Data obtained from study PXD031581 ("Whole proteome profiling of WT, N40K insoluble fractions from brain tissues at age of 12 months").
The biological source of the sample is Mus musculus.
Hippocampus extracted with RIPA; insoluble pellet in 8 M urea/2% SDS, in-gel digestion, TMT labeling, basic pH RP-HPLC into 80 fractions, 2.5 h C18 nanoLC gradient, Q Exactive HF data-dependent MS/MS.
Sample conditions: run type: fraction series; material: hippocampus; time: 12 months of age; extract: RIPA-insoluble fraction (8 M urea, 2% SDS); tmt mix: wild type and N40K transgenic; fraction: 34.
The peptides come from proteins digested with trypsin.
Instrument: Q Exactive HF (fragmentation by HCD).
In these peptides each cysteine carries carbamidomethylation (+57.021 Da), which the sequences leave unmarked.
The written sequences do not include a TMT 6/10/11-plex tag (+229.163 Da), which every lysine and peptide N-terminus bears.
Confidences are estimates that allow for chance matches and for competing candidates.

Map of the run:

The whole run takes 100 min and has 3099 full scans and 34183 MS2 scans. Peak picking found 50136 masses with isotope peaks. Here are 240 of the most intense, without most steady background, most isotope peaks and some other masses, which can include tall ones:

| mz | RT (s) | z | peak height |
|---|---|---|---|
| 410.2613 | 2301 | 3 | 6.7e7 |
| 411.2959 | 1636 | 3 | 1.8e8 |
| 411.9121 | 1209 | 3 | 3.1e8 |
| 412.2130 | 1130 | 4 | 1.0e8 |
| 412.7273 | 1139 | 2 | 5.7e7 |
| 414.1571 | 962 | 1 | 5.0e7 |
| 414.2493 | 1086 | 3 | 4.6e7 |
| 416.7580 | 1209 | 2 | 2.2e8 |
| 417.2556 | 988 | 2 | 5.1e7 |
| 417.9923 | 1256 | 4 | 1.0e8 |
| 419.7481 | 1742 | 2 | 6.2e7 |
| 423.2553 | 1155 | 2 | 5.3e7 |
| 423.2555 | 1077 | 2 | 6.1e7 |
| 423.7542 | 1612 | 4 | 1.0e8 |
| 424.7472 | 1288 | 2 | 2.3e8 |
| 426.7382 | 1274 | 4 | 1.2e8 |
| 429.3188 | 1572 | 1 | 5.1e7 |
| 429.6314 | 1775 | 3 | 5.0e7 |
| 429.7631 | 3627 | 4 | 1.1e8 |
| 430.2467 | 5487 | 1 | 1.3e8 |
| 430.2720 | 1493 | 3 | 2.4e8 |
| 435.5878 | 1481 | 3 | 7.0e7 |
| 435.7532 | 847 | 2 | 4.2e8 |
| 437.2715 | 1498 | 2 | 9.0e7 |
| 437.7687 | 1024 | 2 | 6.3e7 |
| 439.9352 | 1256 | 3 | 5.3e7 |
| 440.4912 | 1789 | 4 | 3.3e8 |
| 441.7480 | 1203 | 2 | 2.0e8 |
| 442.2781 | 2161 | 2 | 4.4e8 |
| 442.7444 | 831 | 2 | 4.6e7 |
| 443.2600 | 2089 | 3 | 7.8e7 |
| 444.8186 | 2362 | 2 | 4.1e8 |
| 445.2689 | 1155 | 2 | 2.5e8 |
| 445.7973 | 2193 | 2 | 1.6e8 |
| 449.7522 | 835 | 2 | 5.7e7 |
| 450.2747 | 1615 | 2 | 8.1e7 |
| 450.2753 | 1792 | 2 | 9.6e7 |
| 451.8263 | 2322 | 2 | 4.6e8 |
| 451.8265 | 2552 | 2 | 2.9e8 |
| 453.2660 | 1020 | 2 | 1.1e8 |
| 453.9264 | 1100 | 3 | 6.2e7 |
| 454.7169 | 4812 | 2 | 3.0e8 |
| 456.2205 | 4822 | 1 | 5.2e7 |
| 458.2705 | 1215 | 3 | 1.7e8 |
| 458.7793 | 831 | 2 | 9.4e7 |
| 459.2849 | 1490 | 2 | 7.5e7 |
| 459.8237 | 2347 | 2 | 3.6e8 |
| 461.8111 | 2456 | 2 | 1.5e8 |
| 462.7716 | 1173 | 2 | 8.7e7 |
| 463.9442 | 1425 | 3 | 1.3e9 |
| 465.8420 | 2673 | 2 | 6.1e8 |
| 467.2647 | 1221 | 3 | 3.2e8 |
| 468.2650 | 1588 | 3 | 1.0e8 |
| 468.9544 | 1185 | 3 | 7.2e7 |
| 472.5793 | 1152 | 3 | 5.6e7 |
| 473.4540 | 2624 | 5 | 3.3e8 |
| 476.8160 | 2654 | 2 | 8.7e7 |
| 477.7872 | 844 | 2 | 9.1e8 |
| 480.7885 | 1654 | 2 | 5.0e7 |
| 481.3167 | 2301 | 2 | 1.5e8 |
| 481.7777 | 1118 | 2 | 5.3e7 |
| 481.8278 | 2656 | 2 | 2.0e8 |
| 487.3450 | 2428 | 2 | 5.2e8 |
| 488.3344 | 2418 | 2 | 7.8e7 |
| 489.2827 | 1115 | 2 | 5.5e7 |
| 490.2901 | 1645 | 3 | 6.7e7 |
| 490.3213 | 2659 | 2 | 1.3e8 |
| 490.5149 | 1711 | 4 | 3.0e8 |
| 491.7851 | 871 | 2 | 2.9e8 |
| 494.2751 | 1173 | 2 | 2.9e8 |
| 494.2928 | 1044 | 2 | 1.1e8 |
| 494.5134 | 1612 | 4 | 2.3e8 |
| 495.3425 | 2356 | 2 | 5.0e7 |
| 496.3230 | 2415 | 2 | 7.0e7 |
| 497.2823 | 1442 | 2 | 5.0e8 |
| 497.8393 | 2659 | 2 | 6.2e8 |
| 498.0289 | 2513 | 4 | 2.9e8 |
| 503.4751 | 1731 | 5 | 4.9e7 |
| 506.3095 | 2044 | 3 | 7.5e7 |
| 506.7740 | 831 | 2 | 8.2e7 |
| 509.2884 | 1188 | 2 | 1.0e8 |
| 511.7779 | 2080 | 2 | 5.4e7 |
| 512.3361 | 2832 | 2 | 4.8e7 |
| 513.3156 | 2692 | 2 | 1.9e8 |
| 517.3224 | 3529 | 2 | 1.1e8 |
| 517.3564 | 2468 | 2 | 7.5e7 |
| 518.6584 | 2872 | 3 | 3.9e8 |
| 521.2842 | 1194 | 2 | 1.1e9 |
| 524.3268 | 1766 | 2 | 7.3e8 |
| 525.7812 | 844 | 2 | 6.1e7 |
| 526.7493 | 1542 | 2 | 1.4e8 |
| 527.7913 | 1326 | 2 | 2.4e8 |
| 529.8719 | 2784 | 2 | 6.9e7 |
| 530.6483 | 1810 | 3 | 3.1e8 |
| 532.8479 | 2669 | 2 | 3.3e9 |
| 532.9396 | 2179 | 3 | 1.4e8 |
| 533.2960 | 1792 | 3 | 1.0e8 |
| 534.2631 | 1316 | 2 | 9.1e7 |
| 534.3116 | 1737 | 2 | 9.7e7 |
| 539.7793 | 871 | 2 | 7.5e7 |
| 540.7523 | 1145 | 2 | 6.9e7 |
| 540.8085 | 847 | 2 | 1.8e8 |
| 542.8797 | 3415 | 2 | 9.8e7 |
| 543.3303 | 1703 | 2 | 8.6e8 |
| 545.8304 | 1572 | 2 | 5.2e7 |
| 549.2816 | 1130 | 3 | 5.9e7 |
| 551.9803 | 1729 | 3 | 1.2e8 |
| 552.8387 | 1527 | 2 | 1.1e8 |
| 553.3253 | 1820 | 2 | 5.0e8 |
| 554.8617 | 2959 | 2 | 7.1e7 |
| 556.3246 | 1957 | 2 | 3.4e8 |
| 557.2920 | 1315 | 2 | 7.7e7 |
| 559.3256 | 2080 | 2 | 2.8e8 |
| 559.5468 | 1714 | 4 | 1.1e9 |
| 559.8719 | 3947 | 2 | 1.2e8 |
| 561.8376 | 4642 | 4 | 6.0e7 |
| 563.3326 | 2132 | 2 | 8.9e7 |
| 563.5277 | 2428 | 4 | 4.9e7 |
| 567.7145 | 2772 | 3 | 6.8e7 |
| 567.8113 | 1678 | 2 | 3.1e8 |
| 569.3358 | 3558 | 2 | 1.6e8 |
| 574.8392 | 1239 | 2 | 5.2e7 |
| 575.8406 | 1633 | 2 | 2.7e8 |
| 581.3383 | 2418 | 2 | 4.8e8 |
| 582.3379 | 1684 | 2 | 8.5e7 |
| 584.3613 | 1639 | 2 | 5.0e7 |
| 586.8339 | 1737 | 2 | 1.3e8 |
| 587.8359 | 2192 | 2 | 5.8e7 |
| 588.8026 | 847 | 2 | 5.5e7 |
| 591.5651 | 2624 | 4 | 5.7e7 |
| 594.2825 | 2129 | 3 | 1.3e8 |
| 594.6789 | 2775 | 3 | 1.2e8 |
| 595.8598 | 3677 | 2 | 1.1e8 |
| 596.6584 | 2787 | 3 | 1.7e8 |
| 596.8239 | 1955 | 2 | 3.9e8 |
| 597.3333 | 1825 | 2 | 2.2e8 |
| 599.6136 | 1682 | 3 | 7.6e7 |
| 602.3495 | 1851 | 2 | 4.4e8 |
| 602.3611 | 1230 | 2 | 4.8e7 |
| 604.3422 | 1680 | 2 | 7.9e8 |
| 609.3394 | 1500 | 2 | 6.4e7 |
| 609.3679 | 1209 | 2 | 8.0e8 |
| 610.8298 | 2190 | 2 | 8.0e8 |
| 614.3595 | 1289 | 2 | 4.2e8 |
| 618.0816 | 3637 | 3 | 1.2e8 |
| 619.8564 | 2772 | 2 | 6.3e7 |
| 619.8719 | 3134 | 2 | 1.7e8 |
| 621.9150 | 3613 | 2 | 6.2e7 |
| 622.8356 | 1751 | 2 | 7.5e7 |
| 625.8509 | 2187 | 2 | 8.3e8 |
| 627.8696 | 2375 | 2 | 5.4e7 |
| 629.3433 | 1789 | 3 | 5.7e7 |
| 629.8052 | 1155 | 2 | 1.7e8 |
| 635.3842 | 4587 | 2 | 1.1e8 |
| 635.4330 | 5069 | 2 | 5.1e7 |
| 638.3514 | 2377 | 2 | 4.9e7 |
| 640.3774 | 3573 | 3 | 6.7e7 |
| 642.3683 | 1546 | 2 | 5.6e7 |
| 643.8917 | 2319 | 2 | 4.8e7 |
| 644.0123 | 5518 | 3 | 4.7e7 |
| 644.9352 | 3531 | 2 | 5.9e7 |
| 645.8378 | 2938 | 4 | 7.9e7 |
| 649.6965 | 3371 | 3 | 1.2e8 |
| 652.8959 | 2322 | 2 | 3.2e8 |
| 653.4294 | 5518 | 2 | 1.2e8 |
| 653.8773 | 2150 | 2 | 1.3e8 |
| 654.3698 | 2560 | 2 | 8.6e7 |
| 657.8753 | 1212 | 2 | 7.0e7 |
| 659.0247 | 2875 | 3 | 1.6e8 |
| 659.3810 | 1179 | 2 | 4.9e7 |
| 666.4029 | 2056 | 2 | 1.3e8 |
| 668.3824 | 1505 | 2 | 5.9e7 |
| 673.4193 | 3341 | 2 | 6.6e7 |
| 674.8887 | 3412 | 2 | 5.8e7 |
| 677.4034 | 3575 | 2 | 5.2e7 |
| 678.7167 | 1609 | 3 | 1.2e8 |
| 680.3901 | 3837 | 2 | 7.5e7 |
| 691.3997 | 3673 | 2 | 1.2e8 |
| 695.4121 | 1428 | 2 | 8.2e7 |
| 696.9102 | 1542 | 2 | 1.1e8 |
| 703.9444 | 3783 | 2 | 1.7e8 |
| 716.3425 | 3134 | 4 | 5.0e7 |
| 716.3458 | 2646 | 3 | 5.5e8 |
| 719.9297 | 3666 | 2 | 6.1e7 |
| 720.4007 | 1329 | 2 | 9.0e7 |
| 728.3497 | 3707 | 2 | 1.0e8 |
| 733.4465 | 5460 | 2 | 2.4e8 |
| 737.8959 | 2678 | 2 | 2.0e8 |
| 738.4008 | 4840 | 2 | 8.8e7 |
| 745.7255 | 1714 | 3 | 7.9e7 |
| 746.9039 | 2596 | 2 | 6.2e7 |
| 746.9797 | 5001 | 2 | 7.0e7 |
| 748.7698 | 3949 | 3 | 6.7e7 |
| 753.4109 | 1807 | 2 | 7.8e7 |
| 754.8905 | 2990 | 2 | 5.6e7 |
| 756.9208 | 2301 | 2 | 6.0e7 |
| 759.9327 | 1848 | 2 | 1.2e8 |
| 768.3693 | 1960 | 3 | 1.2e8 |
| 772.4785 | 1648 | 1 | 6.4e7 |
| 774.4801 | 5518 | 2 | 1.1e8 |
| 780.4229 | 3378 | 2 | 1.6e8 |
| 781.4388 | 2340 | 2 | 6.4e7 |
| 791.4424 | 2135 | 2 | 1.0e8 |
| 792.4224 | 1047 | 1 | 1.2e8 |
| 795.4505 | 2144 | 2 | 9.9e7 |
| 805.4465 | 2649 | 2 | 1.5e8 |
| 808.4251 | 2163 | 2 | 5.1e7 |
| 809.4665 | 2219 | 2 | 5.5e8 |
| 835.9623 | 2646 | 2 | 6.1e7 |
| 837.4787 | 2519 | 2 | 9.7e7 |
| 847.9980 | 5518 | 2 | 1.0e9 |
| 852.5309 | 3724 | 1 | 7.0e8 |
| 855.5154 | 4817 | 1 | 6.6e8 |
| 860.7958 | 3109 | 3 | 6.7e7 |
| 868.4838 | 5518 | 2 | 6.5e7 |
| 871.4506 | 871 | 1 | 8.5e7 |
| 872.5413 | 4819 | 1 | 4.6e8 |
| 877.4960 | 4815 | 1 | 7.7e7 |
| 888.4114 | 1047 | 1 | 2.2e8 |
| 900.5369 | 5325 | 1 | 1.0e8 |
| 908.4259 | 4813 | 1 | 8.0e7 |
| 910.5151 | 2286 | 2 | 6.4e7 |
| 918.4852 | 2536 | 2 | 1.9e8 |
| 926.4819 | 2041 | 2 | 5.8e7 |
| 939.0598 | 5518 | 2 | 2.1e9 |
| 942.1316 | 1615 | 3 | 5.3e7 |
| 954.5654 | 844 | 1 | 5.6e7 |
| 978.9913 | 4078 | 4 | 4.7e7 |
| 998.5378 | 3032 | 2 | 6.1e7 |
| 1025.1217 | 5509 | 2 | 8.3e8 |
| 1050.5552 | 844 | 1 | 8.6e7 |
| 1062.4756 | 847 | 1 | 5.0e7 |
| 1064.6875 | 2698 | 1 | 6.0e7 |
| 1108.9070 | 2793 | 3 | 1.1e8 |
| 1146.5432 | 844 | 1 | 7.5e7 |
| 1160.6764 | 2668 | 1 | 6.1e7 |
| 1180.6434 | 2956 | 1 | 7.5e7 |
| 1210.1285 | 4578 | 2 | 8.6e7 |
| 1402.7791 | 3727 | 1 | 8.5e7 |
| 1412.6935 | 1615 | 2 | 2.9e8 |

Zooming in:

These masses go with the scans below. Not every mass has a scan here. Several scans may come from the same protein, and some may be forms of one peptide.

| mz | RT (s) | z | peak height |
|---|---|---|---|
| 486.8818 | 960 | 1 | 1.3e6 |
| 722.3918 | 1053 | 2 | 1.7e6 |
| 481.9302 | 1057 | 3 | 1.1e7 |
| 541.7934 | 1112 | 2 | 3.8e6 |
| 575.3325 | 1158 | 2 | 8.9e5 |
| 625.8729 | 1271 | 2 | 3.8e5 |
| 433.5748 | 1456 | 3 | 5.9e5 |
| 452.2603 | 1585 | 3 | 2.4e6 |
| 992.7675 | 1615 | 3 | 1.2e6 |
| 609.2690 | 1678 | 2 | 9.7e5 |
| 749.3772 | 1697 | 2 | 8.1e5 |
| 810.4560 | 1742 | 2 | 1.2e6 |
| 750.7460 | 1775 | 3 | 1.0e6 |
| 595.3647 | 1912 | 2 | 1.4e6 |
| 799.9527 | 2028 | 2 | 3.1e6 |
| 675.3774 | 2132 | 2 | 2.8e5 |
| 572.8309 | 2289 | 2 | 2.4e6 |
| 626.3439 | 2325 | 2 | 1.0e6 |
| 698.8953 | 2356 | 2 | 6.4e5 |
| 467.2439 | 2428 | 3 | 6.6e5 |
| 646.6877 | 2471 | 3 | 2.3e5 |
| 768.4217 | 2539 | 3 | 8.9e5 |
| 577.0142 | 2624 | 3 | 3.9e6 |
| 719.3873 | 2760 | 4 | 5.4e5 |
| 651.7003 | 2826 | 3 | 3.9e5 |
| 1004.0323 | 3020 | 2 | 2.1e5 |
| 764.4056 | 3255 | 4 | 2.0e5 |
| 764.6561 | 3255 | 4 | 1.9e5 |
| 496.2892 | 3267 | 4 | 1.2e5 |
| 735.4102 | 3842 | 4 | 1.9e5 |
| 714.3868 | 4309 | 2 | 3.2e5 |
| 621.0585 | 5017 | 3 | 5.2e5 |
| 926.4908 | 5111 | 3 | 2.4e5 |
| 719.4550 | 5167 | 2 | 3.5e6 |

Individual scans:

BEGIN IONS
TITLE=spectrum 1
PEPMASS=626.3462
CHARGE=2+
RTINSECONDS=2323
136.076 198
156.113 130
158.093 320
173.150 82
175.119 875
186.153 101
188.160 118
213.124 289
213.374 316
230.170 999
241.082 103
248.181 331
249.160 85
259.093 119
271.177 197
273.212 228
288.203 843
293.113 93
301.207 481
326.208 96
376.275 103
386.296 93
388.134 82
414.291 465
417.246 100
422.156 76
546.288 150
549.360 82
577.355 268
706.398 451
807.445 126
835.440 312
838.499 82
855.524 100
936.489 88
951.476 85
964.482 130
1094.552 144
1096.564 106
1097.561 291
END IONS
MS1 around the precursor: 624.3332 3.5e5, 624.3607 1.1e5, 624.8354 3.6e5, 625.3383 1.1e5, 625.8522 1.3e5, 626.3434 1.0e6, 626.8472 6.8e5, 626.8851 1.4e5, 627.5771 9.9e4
Rank 1: ALYEQ[+0.9840]EIR [confident]
Source protein: Neurofilament light polypeptide (Nefl, P08551)
Assigned peaks:
y1 175.119
y2 288.203
y3 417.246
y4 546.288
y7 951.476
b1 301.207
b2 414.291
b3 577.355
b4 706.398
b5 835.440
b6 964.482
y1-NH3 158.093
y2-NH3 271.177
a1 273.212
a2 386.296
a3 549.360
a5 807.445
a6 936.489
int EQ[+0.9840]-H2O 241.082
int EQ[+0.9840] 259.093
int YE 293.113
int EQ[+0.9840]E 388.134
int YEQ[+0.9840] 422.156
Imm-Y 136.076
cleaved tag 230.170

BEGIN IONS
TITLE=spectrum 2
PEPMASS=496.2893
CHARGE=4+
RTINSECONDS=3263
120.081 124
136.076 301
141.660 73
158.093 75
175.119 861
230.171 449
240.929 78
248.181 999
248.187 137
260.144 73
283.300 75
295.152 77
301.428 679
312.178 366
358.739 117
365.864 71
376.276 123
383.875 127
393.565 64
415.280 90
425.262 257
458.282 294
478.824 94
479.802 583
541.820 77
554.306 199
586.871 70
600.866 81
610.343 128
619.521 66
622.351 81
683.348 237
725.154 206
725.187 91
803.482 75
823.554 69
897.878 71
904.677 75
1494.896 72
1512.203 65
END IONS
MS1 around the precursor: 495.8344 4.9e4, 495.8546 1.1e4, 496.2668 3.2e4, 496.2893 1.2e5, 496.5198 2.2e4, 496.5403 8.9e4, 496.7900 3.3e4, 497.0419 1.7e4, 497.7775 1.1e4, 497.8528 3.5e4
Rank 1: KELELEVEELHR [confident]
Source protein: Centriolin (Cntrl, A2AL36)
Assigned peaks:
y1 175.119
y2 312.178
y3 425.262
y4 554.306
y5 683.348
b2(2+) 358.739
b3(2+) 415.280
b4(2+) 479.802
b6(2+) 600.866
y1-NH3 158.093
y2-NH3 295.152
cleaved tag 230.171

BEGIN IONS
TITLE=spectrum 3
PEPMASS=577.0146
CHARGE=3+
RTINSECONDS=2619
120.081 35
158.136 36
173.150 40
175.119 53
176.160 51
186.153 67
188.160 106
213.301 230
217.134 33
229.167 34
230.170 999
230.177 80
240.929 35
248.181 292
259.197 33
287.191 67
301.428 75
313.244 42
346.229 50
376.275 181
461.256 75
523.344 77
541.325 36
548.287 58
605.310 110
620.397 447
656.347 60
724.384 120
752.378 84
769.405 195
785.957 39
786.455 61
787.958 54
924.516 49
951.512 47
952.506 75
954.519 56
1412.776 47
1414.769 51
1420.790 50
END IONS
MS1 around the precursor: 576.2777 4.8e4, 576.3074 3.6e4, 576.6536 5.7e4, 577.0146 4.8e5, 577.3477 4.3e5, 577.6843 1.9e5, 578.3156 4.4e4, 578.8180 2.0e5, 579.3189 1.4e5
Rank 1: GSSSGFKPFK [confident]
Source protein: SAFB-like transcription modulator (Sltm, Q8CH25)
Assigned peaks:
y1 376.275
y2 523.344
y3 620.397
b1 287.191
b3 461.256
b4 548.287
b5 605.310
b6 752.378
a1 259.197
a2 346.229
a6 724.384
Imm-F 120.081
cleaved tag 230.170

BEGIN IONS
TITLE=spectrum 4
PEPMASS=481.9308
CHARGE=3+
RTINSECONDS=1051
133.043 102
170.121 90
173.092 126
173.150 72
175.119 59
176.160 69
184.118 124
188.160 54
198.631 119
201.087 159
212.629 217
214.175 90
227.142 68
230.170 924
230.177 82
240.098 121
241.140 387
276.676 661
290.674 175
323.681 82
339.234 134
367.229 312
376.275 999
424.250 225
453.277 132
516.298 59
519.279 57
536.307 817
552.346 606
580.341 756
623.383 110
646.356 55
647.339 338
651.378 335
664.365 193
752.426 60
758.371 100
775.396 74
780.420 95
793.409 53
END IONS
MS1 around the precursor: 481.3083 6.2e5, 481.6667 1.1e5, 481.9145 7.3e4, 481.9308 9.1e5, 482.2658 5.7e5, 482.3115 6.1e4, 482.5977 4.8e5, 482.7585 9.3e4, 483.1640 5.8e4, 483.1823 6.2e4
Rank 1: HGGVAEQCK [confident]
Source protein: Dedicator of cytokinesis protein 10 (Dock10, Q8BZN6)
Assigned peaks:
y1 376.275
y2 536.307
y3 664.365
y4 793.409
b1 367.229
b1(2+) 184.118
b2 424.250
b2(2+) 212.629
b3(2+) 241.140
b4 580.341
b4(2+) 290.674
b5 651.378
b6 780.420
y2-NH3 519.279
y3-H2O 646.356
y3-NH3 647.339
y4-H2O 775.396
a1 339.234
a3 453.277
a4 552.346
a5 623.383
a6 752.426
int AE-CO 173.092
int AE 201.087
Imm-C(cam) 133.043
cleaved tag 230.170

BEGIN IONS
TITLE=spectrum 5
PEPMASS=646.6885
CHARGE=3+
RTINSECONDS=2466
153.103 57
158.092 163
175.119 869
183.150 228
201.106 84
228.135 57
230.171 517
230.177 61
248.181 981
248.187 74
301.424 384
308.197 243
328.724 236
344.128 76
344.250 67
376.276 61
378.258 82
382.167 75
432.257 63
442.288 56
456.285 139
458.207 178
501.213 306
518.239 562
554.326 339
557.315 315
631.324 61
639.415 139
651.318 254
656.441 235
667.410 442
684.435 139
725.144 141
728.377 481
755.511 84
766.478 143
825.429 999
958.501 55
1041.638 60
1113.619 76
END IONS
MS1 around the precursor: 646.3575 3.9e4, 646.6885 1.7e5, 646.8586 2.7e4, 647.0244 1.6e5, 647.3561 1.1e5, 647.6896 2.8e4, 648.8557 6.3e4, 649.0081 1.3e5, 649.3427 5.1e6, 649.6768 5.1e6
Rank 1: RQGIVQSDPPIPMDR [confident]
Source protein: ADP-ribosylation factor-binding protein GGA3 (Gga3, Q8BMI3)
Assigned peaks:
y1 175.119
y4 518.239
y5 631.324
y6 728.377
y7 825.429
b4 684.435
b6(2+) 456.285
b8 1113.619
b8(2+) 557.315
y1-NH3 158.092
y4-NH3 501.213
b3-NH3 554.326
b4-NH3 667.410
b5-NH3 766.478
a4 656.441
int VQ 228.135
int PPI 308.197
int PMD 344.128
int PPIPMD 651.318
cleaved tag 230.171

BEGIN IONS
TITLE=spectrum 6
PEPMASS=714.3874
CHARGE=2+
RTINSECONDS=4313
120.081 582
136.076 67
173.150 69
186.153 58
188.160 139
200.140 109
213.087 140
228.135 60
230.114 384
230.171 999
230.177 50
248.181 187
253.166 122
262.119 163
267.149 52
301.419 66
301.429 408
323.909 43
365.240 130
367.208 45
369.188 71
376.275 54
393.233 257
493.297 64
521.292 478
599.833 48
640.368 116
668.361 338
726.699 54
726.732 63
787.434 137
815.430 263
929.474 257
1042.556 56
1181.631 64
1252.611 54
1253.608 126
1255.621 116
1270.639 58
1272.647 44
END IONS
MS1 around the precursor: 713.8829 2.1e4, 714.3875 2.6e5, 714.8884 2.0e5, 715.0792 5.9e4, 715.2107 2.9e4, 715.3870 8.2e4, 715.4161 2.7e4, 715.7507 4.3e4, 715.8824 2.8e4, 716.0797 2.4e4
Rank 1: YQFFNLRPN [confident]
Source protein: RIMS-binding protein 2 (Rimbp2, A0A571BDA2)
Assigned peaks:
y2 230.114
b1 393.233
b2 521.292
b3 668.361
b4 815.430
b5 929.474
b6 1042.556
b7(2+) 599.833
y2-NH3 213.087
y3-NH3 369.188
b7-NH3 1181.631
a1 365.240
a2 493.297
a3 640.368
a4 787.434
int NL-CO 200.140
int NL 228.135
int FN 262.119
Imm-F 120.081
Imm-Y 136.076
cleaved tag 230.171

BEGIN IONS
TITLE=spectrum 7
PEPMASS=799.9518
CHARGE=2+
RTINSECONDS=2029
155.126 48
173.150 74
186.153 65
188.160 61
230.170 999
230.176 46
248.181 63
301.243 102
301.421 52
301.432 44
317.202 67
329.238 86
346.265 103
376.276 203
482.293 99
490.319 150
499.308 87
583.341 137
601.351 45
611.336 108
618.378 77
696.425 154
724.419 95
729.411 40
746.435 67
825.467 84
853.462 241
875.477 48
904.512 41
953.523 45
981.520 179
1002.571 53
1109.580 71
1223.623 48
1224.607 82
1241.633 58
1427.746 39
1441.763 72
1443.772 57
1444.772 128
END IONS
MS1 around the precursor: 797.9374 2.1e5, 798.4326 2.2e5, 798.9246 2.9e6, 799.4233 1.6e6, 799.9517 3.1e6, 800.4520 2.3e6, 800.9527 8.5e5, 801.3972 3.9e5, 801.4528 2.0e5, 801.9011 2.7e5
Rank 1: VH[+15.9949]ELEQQNK [probable]
Source protein: Neurofilament light polypeptide (Nefl, P08551)
Assigned peaks:
y1 376.276
y2 490.319
y3 618.378
y4 746.435
y5 875.477
b1 329.238
b2 482.293
b3 611.336
b4 724.419
b5 853.462
b6 981.520
b7 1109.580
b8 1223.623
y3-NH3 601.351
y4-NH3 729.411
a1 301.243
a3 583.341
a4 696.425
a5 825.467
a6 953.523
cleaved tag 230.170

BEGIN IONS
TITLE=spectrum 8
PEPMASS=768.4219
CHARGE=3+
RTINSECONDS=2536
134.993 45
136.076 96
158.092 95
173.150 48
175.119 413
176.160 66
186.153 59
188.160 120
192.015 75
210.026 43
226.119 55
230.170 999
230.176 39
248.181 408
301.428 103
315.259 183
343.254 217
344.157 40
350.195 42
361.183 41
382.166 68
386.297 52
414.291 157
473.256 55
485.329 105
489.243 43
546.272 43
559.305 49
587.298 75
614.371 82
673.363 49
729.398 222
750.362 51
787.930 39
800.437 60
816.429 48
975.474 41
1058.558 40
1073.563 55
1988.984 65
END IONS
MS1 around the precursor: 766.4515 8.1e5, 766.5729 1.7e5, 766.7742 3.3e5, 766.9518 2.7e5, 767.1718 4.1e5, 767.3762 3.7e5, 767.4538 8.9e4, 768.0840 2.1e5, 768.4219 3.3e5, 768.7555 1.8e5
Rank 1: LAAEDATNEKQALQGER via the M+1 peak [confident]
Source protein: Neurofilament light polypeptide (Nefl, P08551)
Assigned peaks:
y1 175.119
y3 361.183
y4 489.243
y6 673.363
b1 343.254
b2 414.291
b3 485.329
b4 614.371
b5 729.398
b6 800.437
y1-NH3 158.092
y3-NH3 344.157
a1 315.259
a2 386.297
cleaved tag 230.170

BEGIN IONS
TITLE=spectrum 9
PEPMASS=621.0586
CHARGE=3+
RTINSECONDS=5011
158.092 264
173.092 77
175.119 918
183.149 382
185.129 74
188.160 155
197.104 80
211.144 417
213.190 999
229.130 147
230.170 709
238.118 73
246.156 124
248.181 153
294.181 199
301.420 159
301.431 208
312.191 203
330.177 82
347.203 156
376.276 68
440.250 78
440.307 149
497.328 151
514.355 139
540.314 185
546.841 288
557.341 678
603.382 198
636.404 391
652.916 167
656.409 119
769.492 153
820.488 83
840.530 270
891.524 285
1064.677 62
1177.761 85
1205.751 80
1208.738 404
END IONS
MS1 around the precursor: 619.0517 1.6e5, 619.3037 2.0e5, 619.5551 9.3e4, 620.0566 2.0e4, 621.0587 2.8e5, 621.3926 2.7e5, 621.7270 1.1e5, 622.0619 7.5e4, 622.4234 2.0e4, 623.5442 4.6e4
Rank 1: PLGRPSALALVPLTAR [confident]
Source protein: Coiled-coil domain-containing protein 177 (Ccdc177, Q3UHB8)
Assigned peaks:
y1 175.119
y2 246.156
y3 347.203
y5 557.341
y6 656.409
y7 769.492
y8 840.530
y12 1208.738
b2 440.307
b3 497.328
b9(2+) 546.841
b10 1205.751
b10(2+) 603.382
b11(2+) 652.916
y1-NH3 158.092
y2-NH3 229.130
y3-NH3 330.177
y5-NH3 540.314
b4-NH3 636.404
b6-NH3 820.488
b7-NH3 891.524
a10 1177.761
int TA 173.092
int PL-CO 183.149
int AL 185.129
int PL 211.144
int PLT-H2O 294.181
int PLT 312.191
int PSALA 440.250
cleaved tag 230.170

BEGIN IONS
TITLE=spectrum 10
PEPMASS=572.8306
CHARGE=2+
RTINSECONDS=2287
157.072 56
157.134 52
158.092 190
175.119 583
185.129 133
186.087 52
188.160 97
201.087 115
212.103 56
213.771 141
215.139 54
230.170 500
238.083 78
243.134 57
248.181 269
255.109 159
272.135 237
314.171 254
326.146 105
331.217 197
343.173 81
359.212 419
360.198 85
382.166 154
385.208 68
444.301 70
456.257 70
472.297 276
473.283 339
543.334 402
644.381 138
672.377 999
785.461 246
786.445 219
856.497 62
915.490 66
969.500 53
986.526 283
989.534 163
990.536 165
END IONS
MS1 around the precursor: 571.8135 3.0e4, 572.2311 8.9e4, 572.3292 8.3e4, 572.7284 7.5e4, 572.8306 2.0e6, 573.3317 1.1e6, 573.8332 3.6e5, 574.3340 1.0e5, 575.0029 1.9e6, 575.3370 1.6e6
Rank 1: ELAELANR [confident]
Source protein: G protein-activated inward rectifier potassium channel 2 (Kcnj6, P48542)
Assigned peaks:
y1 175.119
y3 360.198
y4 473.283
y7 786.445
b1 359.212
b2 472.297
b3 543.334
b4 672.377
b5 785.461
b6 856.497
y1-NH3 158.092
y2-NH3 272.135
y3-NH3 343.173
y4-NH3 456.257
a1 331.217
a2 444.301
a4 644.381
int LA-CO 157.134
int LA 185.129
int AN 186.087
int AE 201.087
int EL-CO 215.139
int EL 243.134
int LAE 314.171
int AELA 385.208
cleaved tag 230.170

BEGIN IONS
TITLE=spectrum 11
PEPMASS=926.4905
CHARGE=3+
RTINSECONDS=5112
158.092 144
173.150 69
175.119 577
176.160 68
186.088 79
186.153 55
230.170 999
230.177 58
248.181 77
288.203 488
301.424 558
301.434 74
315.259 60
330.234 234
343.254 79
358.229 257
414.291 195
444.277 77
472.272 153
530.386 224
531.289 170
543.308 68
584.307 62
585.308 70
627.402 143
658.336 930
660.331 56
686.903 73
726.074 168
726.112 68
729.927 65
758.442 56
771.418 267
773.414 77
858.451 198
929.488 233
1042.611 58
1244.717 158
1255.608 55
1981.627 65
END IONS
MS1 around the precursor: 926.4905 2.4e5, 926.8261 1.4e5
Rank 1: QNADISAM[+15.9949]QDTINKLENELR [confident]
Source protein: Neurofilament light polypeptide (Nefl, P08551)
Assigned peaks:
y1 175.119
y2 288.203
y4 531.289
y5 660.331
y6 773.414
y8 1244.717
y10(2+) 729.927
b1 358.229
b2 472.272
b3 543.308
b4 658.336
b5 771.418
b6 858.451
b7 929.488
y1-NH3 158.092
b10-CH4SO 1255.608
a1 330.234
a2 444.277
int NA 186.088
cleaved tag 230.170

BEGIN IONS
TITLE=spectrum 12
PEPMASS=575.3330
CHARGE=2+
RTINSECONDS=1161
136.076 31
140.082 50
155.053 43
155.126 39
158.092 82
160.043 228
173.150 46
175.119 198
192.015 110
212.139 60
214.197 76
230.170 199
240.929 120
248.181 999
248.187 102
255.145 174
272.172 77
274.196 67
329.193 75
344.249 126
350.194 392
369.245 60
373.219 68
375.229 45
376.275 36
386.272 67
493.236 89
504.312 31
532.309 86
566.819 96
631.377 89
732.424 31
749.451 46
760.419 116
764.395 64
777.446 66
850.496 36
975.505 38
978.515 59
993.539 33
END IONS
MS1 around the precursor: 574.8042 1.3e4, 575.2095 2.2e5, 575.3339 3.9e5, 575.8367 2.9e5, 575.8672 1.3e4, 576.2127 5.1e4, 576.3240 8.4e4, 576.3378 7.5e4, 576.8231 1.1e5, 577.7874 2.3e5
Rank 1: RYVETPR [confident]
Source protein: Neurofilament light polypeptide (Nefl, P08551)
Assigned peaks:
y1 175.119
y2 272.172
y3 373.219
y6 764.395
b1 386.272
b4 777.446
y1-NH3 158.092
y2-NH3 255.145
b2-NH3 532.309
b3-NH3 631.377
b4-NH3 760.419
a4 749.451
parent-NH3(2+) 566.819
Imm-Y 136.076
cleaved tag 230.170

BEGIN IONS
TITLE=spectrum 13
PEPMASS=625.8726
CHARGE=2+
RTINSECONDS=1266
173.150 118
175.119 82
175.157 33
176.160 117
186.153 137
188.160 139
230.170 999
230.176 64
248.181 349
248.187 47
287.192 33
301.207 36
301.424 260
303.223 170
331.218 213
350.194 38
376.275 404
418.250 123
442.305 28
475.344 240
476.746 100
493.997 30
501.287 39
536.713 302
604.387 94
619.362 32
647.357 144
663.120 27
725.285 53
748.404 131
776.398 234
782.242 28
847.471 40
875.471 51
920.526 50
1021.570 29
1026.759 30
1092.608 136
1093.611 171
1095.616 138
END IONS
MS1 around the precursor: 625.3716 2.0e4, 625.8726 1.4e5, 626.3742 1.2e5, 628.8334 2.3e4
Rank 1: TSTQEVK [probable]
Source protein: Low-density lipoprotein receptor-related protein 4 (Lrp4, Q8VI56)
Assigned peaks:
y1 376.275
y2 475.344
y3 604.387
y6 920.526
b1 331.218
b2 418.250
b4 647.357
b5 776.398
b6 875.471
b3-H2O 501.287
a1 303.223
a4 619.362
a5 748.404
a6 847.471
cleaved tag 230.170

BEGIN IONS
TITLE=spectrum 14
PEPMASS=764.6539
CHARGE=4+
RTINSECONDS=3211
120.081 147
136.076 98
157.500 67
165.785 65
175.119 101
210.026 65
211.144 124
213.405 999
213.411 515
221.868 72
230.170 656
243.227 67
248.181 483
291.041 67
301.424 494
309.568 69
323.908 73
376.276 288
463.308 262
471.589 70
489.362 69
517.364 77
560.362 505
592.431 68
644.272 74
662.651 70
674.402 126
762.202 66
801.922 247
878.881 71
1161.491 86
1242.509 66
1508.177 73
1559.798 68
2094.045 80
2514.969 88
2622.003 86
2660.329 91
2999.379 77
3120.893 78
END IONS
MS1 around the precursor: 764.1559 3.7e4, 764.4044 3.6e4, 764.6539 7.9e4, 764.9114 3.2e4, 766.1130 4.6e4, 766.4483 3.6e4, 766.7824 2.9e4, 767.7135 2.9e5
Rank 1: LRKEDEEEDFLDDSTVNPSK via the M+2 peak [probable]
Source protein: Protein unc-80 homolog (Unc80, Q8BLN6)
Assigned peaks:
y1 376.276
y2 463.308
y3 560.362
y4 674.402
b9(2+) 801.922
b19-H2O 2660.329
Imm-F 120.081
cleaved tag 230.170

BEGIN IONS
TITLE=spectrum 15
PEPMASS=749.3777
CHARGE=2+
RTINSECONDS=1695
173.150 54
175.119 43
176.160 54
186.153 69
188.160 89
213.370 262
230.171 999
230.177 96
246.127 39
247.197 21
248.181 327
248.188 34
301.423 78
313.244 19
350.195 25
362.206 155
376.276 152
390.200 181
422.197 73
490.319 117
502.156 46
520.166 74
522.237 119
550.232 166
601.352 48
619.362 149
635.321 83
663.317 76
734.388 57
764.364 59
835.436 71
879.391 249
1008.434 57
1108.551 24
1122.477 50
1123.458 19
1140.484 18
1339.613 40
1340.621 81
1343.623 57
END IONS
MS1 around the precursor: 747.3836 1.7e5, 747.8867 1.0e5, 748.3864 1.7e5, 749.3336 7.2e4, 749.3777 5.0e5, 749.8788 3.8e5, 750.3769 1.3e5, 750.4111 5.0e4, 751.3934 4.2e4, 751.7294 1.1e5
Rank 1: CCLTDENK [confident]
Source protein: DENN domain-containing protein 10 (Dennd10, Q9D8N2)
Assigned peaks:
y1 376.276
y2 490.319
y3 619.362
y4 734.388
y5 835.436
y7 1108.551
b1 390.200
b2 550.232
b3 663.317
b4 764.364
b5 879.391
b6 1008.434
b7 1122.477
y3-H2O 601.352
a1 362.206
a2 522.237
a3 635.321
cleaved tag 230.171

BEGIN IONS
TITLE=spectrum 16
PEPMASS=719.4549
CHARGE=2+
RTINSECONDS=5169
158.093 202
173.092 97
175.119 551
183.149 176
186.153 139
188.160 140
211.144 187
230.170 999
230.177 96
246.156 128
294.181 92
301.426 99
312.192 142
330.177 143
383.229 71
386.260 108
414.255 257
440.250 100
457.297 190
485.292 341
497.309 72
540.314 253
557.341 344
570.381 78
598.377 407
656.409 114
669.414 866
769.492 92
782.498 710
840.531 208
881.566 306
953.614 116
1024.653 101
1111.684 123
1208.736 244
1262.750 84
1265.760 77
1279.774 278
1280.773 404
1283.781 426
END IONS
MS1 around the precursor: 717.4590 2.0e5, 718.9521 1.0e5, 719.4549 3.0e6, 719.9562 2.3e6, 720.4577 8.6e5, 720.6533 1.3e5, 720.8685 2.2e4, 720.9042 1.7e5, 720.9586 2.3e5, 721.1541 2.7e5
Compared with scan 9, this peptide measures about 423.26 Da lighter. Shared peaks include that scan's y1, y2, y5, y6, y7 and y8. Shifted by that mass: scan 9's b10 to 782.498 (b6 here).
Rank 1: PSALALVPLTAR [confident]
Source protein: Coiled-coil domain-containing protein 177 (Ccdc177, Q3UHB8)
Assigned peaks:
y1 175.119
y2 246.156
y5 557.341
y6 656.409
y7 769.492
y8 840.531
y9 953.614
y10 1024.653
y11 1111.684
b2 414.255
b3 485.292
b4 598.377
b5 669.414
b6 782.498
b7 881.566
y1-NH3 158.093
y3-NH3 330.177
y5-NH3 540.314
a2 386.260
a3 457.297
a4 570.381
int TA 173.092
int PL-CO 183.149
int PL 211.144
int PLT-H2O 294.181
int PLT 312.192
int PLTA 383.229
cleaved tag 230.170

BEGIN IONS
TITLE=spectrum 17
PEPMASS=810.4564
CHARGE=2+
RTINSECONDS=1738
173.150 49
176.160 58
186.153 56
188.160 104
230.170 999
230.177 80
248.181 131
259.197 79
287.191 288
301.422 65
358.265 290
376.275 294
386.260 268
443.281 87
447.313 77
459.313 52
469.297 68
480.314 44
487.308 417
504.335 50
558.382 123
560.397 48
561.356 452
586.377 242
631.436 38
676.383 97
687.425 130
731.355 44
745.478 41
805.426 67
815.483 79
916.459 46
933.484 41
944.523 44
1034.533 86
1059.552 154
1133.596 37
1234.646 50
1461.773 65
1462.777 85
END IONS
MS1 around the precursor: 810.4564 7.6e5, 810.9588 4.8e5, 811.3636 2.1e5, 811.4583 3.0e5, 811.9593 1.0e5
Rank 1: GVTVTQEDGQK [confident]
Source protein: Isoform 3 of Nonsense-mediated mRNA decay factor SMG7 (Smg7, Q5RJH6-3)
Assigned peaks:
y1 376.275
y2 504.335
y3 561.356
y4 676.383
y5 805.426
y6 933.484
y7 1034.533
y8 1133.596
y9 1234.646
b1 287.191
b2 386.260
b3 487.308
b4 586.377
b5 687.425
b6 815.483
b7 944.523
b8 1059.552
y6-NH3 916.459
b3-H2O 469.297
a1 259.197
a2 358.265
a3 459.313
a4 558.382
cleaved tag 230.170

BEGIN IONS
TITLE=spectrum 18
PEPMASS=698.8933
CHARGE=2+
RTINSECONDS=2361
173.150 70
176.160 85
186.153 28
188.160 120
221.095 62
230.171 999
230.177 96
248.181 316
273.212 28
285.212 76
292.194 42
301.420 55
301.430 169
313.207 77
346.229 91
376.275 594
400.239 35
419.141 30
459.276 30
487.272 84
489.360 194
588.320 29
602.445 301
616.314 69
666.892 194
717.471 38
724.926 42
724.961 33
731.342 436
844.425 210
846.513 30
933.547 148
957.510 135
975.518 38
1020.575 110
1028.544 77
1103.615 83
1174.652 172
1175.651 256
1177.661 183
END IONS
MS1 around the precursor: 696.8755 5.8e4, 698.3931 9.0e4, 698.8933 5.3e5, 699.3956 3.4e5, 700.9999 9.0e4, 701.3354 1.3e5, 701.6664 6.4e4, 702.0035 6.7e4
Rank 1: M[+15.9949]SSEDLLK [confident]
Source protein: Dedicator of cytokinesis protein 10 (Dock10, Q8BZN6)
Assigned peaks:
y1 376.275
y2 489.360
y3 602.445
y4 717.471
y5 846.513
y6 933.547
y7 1020.575
b2-CH4SO 400.239
b3-CH4SO 487.272
b4-CH4SO 616.314
b5-CH4SO 731.342
b6-CH4SO 844.425
b7-CH4SO 957.510
parent-CH4SO(2+) 666.892
int SSED 419.141
cleaved tag 230.171

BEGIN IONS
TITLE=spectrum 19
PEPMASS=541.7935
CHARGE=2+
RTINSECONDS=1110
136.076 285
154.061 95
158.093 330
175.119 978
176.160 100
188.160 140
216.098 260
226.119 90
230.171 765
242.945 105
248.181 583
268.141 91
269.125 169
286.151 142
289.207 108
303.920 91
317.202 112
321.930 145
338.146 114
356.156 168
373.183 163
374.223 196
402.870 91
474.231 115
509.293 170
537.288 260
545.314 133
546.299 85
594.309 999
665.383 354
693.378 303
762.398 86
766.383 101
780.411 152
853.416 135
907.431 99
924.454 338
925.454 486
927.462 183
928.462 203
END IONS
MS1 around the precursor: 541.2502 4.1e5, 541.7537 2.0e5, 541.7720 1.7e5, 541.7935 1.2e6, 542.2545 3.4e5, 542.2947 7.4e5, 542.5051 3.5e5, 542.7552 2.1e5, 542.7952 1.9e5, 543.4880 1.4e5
Rank 1: SGYGVSQR [confident]
Source protein: Junctophilin-4 (Jph4, Q80WT0)
Assigned peaks:
y1 175.119
y5 546.299
y7 766.383
b1 317.202
b2 374.223
b3 537.288
b4 594.309
b5 693.378
b6 780.411
y1-NH3 158.093
y2-NH3 286.151
y3-NH3 373.183
b6-H2O 762.398
a1 289.207
a3 509.293
a5 665.383
int SQ 216.098
Imm-Y 136.076
cleaved tag 230.171

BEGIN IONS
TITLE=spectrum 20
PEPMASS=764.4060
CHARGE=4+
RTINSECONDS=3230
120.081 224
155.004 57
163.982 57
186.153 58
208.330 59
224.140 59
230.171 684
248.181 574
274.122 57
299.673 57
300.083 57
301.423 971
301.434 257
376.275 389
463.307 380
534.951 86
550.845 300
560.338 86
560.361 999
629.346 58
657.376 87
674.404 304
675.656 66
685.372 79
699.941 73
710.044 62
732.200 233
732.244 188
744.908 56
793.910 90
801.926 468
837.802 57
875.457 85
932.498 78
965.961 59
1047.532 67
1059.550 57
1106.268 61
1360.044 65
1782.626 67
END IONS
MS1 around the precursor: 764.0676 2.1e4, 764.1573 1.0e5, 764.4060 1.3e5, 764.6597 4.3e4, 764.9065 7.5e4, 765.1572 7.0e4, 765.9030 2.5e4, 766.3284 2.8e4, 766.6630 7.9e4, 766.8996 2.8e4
Rank 1: LRKEDEEEDFLDDSTVNPSK via the M+1 peak [probable]
Source protein: Protein unc-80 homolog (Unc80, Q8BLN6)
Assigned peaks:
y1 376.275
y2 463.307
y3 560.361
y4 674.404
b5(2+) 550.845
b9(2+) 801.926
b9(3+) 534.951
b10(2+) 875.457
y4-NH3 657.376
y8-NH3 1059.550
Imm-F 120.081
cleaved tag 230.171

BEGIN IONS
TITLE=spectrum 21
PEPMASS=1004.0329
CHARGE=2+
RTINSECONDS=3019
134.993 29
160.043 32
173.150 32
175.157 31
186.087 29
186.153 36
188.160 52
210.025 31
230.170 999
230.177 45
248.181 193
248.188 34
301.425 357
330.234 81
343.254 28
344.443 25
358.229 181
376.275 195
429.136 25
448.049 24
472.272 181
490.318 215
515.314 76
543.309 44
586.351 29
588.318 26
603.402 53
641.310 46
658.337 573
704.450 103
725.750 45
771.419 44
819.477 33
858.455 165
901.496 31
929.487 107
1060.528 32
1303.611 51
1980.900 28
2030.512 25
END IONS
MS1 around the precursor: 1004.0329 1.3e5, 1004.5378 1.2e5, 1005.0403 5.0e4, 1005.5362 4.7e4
Against scan 11, this peptide measures about 770.40 Da lighter. The peaks in common include that scan's b1, b2, b3, b4, b5, b6 and b7.
Rank 1: QNADISAMQDTINK [confident]
Source protein: Neurofilament light polypeptide (Nefl, P08551)
Assigned peaks:
y1 376.275
y2 490.318
y3 603.402
y4 704.450
y5 819.477
b1 358.229
b2 472.272
b3 543.309
b4 658.337
b5 771.419
b6 858.455
b7 929.487
b8 1060.528
b10 1303.611
b4-NH3 641.310
a1 330.234
a3 515.314
a7 901.496
int NA 186.087
cleaved tag 230.170

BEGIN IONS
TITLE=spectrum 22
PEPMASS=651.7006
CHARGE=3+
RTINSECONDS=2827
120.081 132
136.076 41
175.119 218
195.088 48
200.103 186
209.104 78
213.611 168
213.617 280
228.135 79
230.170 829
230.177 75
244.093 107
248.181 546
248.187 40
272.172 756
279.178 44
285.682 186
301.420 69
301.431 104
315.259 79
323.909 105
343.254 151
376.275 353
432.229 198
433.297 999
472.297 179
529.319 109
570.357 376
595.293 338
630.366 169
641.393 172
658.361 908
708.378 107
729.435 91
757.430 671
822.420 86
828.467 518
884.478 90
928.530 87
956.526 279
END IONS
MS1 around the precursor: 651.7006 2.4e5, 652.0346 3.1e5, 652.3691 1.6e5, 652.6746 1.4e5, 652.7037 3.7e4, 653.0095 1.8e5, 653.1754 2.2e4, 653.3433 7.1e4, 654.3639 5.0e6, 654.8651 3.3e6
Rank 1: LEGEVAQLNEAHGK [confident]
Source protein: Family with sequence similarity 184, member A (Fam184a, E9PW83)
Assigned peaks:
y1 376.275
y2 433.297
y3 570.357
y3(2+) 285.682
y4 641.393
y6 884.478
b1 343.254
b2 472.297
b3 529.319
b4 658.361
b5 757.430
b6 828.467
b7 956.526
a1 315.259
a4 630.366
a5 729.435
a7 928.530
int HG 195.088
int AQ 200.103
int AH 209.104
int LN 228.135
int NE 244.093
cleaved tag 230.170

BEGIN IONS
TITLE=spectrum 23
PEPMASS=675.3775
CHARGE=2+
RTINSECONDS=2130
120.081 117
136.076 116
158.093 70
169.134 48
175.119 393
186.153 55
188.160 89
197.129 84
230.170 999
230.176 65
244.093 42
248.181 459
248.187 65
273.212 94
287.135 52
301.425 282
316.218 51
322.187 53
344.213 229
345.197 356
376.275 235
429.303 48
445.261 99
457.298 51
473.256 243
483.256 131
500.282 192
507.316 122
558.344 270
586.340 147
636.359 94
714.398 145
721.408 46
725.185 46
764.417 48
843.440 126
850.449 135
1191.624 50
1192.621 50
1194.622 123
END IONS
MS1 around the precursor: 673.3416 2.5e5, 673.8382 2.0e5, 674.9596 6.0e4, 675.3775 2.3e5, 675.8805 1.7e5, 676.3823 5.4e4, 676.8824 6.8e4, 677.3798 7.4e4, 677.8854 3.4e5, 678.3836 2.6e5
Rank 1: DQLQEMK [probable]
Source protein: Dynein regulatory complex protein 9 (Iqcg, Q80W32)
Assigned peaks:
y1 376.275
y2 507.316
y3 636.359
y4 764.417
b1 345.197
b2 473.256
b3 586.340
b4 714.398
b5 843.440
a2 445.261
a3 558.344
cleaved tag 230.170

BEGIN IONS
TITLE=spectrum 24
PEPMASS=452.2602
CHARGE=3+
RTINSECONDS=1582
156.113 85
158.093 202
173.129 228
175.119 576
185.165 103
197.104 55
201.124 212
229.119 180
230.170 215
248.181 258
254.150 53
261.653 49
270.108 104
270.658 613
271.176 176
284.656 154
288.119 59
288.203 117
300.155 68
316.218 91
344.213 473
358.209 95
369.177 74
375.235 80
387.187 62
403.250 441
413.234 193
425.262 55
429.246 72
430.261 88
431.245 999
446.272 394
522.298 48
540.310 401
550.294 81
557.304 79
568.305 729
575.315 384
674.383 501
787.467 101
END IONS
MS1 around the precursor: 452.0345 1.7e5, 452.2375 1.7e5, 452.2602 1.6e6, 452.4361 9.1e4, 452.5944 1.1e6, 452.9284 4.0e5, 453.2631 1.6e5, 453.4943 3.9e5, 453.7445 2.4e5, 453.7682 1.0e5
Rank 1: NSHIVEASIR [confident]
Source protein: G protein-activated inward rectifier potassium channel 2 (Kcnj6, P48542) (or a close relative)
Assigned peaks:
y1 175.119
y2 288.203
y3 375.235
y4 446.272
y5 575.315
y6 674.383
y7 787.467
b1 344.213
b2 431.245
b3 568.305
b3(2+) 284.656
y1-NH3 158.093
y2-NH3 271.176
y3-NH3 358.209
y4-NH3 429.246
y5-H2O 557.304
b2-H2O 413.234
b3-H2O 550.294
a1 316.218
a2 403.250
a3 540.310
int SI-CO 173.129
int SI 201.124
int VE 229.119
int EAS-H2O 270.108
int EAS 288.119
int VEA 300.155
int VEAS 387.187
cleaved tag 230.170

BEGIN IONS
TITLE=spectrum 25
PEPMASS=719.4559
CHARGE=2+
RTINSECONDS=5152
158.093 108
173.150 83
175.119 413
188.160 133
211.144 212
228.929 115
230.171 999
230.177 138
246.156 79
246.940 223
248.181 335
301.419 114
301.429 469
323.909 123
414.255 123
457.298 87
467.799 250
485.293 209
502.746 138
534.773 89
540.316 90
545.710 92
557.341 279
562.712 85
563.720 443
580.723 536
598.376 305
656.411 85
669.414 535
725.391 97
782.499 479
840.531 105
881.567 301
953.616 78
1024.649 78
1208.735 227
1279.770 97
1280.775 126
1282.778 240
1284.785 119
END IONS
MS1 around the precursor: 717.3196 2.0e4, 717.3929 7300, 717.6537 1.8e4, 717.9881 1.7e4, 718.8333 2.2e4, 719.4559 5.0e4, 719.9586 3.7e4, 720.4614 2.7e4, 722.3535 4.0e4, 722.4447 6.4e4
The same precursor as scan 16 and at about the same time. Recurring here: that scan's b7, y1, y2, y5, y6, y8, y9 and y10.
Rank 1: PSALALVPLTAR [confident]
Source protein: Coiled-coil domain-containing protein 177 (Ccdc177, Q3UHB8)
Assigned peaks:
y1 175.119
y2 246.156
y5 557.341
y6 656.411
y8 840.531
y9 953.616
y10 1024.649
b2 414.255
b3 485.293
b4 598.376
b5 669.414
b6 782.499
b7 881.567
y1-NH3 158.093
y5-NH3 540.316
a3 457.298
cleaved tag 230.171

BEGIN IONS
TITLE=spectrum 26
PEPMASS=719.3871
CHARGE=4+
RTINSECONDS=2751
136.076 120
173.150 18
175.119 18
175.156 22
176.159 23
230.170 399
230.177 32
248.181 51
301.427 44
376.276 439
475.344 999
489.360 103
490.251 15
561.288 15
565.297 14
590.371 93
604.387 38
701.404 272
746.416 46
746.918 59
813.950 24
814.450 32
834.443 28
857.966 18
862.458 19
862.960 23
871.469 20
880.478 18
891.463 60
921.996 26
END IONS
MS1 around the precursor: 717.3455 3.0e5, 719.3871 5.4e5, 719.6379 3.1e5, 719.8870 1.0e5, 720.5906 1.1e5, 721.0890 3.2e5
Rank 1: RGTSPRPPEGGLGYSQLGDDDLK via the M+1 peak [probable]
Source protein: Cyclin-dependent kinase 11B (Cdk11b, P24788)
Assigned peaks:
y1 376.276
y2 489.360
y3 604.387
y5 834.443
y6 891.463
b13(2+) 746.416
b15(2+) 871.469
y4-H2O 701.404
b15-H2O(2+) 862.458
Imm-Y 136.076
cleaved tag 230.170
b13(2+) iso1 746.918
b15-H2O(2+) iso1 862.960

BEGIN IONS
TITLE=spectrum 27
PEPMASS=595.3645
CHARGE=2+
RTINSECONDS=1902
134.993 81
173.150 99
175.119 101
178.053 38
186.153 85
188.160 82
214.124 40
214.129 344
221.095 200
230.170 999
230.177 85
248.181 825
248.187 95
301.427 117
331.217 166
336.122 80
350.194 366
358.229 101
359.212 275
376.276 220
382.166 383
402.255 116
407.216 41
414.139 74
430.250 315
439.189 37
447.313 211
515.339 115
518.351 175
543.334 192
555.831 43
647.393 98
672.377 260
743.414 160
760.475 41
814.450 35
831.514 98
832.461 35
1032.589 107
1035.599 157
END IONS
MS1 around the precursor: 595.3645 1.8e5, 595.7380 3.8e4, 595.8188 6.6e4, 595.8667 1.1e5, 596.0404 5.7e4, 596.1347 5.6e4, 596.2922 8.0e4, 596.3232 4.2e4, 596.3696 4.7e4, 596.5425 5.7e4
Rank 1: EAIEAAK [probable] / EALEAAK [unlikely]
These differ only by I and L, which have the same mass.
Source protein: a variant or close relative of Centriolin (Cntrl, A2AL36)
Assigned peaks under the best match:
y1 376.276
y2 447.313
y3 518.351
y4 647.393
y5 760.475
y6 831.514
b1 359.212
b2 430.250
b3 543.334
b4 672.377
b5 743.414
b6 814.450
a1 331.217
a2 402.255
a3 515.339
cleaved tag 230.170

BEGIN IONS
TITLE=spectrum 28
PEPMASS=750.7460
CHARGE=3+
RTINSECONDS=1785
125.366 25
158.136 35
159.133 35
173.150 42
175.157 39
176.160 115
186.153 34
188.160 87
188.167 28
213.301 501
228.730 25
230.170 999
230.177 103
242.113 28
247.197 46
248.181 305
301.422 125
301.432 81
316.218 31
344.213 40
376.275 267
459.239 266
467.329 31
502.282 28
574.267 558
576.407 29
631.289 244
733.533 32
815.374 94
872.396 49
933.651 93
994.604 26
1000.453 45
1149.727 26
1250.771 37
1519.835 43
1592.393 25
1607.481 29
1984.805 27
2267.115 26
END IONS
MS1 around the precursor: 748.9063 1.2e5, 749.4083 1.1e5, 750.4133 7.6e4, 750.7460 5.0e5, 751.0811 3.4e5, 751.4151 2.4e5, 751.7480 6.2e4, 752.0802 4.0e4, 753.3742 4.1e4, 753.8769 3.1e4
Rank 1: NDDGPSGQTSESLKK [confident]
Source protein: SAFB-like transcription modulator (Sltm, Q8CH25)
Assigned peaks:
y1 376.275
y2 733.533
y4 933.651
y4(2+) 467.329
y6 1149.727
y7 1250.771
b1 344.213
b2 459.239
b3 574.267
b4 631.289
b6 815.374
b7 872.396
b8 1000.453
a1 316.218
int GPS 242.113
cleaved tag 230.170

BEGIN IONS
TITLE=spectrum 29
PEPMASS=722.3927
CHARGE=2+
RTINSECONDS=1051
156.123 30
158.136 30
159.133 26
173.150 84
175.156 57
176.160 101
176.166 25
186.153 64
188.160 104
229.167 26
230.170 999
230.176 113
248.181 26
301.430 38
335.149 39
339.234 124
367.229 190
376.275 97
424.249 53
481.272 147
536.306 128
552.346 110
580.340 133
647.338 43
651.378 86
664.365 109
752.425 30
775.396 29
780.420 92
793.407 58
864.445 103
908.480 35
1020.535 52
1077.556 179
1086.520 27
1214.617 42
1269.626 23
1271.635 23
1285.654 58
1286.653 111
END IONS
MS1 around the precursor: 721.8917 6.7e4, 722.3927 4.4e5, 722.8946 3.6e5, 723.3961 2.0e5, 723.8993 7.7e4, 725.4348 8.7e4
The same neutral mass as scan 4, in a different charge state and at about the same time. Shared peaks include scan 4's b2, b4, b5, b6, y1, y2, y3 and y4.
Rank 1: HGGVAEQCK [confident]
Source protein: Dedicator of cytokinesis protein 10 (Dock10, Q8BZN6)
Assigned peaks:
y1 376.275
y2 536.306
y3 664.365
y4 793.407
y5 864.445
y7 1020.535
y8 1077.556
b1 367.229
b2 424.249
b3 481.272
b4 580.340
b5 651.378
b6 780.420
b7 908.480
y3-NH3 647.338
y4-H2O 775.396
a1 339.234
a4 552.346
a6 752.425
cleaved tag 230.170

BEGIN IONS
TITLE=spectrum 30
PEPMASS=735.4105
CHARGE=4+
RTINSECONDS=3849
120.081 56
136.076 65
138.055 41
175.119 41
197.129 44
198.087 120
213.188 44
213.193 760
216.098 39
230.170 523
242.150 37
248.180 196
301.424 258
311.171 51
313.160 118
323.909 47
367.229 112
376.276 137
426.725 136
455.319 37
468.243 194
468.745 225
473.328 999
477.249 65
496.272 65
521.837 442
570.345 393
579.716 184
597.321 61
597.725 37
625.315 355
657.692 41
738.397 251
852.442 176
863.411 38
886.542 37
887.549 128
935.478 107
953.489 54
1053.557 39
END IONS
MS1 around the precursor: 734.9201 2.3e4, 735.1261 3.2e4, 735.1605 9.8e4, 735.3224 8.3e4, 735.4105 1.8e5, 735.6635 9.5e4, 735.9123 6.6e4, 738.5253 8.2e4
Rank 1: HEEINTVQLATDSLDPKDPK via the M+1 peak [probable]
Source protein: Centriolin (Cntrl, A2AL36)
Assigned peaks:
y1 376.276
y2 473.328
y5(2+) 521.837
b1 367.229
b2 496.272
b3 625.315
b3(2+) 313.160
b4 738.397
b5 852.442
b5(2+) 426.725
b6 953.489
b6(2+) 477.249
y2-H2O 455.319
y3-H2O 570.345
b6-H2O 935.478
b6-H2O(2+) 468.243
a3 597.321
int NT-H2O 198.087
int NT 216.098
int QL 242.150
cleaved tag 230.170
b6-H2O(2+) iso1 468.745

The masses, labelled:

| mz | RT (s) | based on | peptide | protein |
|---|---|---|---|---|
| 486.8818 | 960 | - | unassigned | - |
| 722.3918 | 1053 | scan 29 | HGGVAEQCK | Dock10 |
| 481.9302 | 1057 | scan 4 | HGGVAEQCK | Dock10 |
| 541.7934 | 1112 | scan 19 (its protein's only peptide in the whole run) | SGYGVSQR | Jph4 (rests on one peptide) |
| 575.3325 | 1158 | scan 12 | RYVETPR | Nefl |
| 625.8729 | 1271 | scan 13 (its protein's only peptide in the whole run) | TSTQEVK | Lrp4 (rests on one peptide) |
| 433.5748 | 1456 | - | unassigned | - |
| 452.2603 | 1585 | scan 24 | NSHIVEASIR | Kcnj6 (or a close relative) |
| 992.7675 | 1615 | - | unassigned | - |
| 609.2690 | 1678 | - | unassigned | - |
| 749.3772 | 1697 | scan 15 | CCLTDENK | Dennd10 |
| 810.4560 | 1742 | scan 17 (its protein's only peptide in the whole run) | GVTVTQEDGQK | Smg7 (rests on one peptide) |
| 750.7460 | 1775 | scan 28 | NDDGPSGQTSESLKK | Sltm |
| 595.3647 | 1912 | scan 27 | EAIEAAK | a variant or close relative of Cntrl |
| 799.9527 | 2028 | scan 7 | VH[+15.9949]ELEQQNK | Nefl |
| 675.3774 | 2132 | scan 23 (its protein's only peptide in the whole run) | DQLQEMK | Iqcg (rests on one peptide) |
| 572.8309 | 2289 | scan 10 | ELAELANR | Kcnj6 |
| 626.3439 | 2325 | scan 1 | ALYEQ[+0.9840]EIR | Nefl |
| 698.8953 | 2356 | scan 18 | M[+15.9949]SSEDLLK | Dock10 |
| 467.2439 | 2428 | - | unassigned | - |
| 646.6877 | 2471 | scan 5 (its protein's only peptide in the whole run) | RQGIVQSDPPIPMDR | Gga3 (rests on one peptide) |
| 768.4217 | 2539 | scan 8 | LAAEDATNEKQALQGER via the M+1 peak | Nefl |
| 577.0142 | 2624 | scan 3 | GSSSGFKPFK | Sltm |
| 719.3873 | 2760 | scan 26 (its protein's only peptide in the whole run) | RGTSPRPPEGGLGYSQLGDDDLK via the M+1 peak | Cdk11b (rests on one peptide) |
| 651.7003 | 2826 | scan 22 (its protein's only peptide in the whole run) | LEGEVAQLNEAHGK | Fam184a (rests on one peptide) |
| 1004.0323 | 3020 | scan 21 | QNADISAMQDTINK | Nefl |
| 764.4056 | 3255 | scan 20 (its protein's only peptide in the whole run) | LRKEDEEEDFLDDSTVNPSK via the M+1 peak | Unc80 (rests on one peptide) |
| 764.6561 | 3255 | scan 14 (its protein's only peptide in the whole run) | LRKEDEEEDFLDDSTVNPSK via the M+2 peak | Unc80 (rests on one peptide) |
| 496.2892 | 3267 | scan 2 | KELELEVEELHR | Cntrl |
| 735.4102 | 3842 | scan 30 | HEEINTVQLATDSLDPKDPK via the M+1 peak | Cntrl |
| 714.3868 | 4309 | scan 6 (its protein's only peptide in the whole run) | YQFFNLRPN | Rimbp2 (rests on one peptide) |
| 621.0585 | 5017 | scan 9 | PLGRPSALALVPLTAR | Ccdc177 |
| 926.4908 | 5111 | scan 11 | QNADISAM[+15.9949]QDTINKLENELR | Nefl |
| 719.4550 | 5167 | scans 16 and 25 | PSALALVPLTAR | Ccdc177 |

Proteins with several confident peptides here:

- Scans 1, 7, 8, 11, 12 and 21: 6 peptides of Neurofilament light polypeptide (Nefl, P08551). These scans cover residues 17-23, 108-116, 137-144, 148-164 and 341-360 of its 543 residues.
- Scans 2, 27 and 30: 3 peptides of Centriolin (Cntrl, A2AL36) or of its close relatives.
- Scans 3 and 28: 2 peptides of SAFB-like transcription modulator (Sltm, Q8CH25). These scans cover residues 527-541 and 1015-1024 of its 1031 residues.
- Scans 4, 18 and 29: 2 peptides of Dedicator of cytokinesis protein 10 (Dock10, Q8BZN6). These scans cover residues 589-596 and 1990-1998 of its 2187 residues.
- Scans 9, 16 and 25: 2 peptides of Coiled-coil domain-containing protein 177 (Ccdc177, Q3UHB8). These scans cover residues 285-300 of its 706 residues.
- Scans 10 and 24: 2 peptides of G protein-activated inward rectifier potassium channel 2 (Kcnj6, P48542). These scans cover residues 231-240 and 371-378 of its 425 residues. 1 of the peptides could also come from a close relative.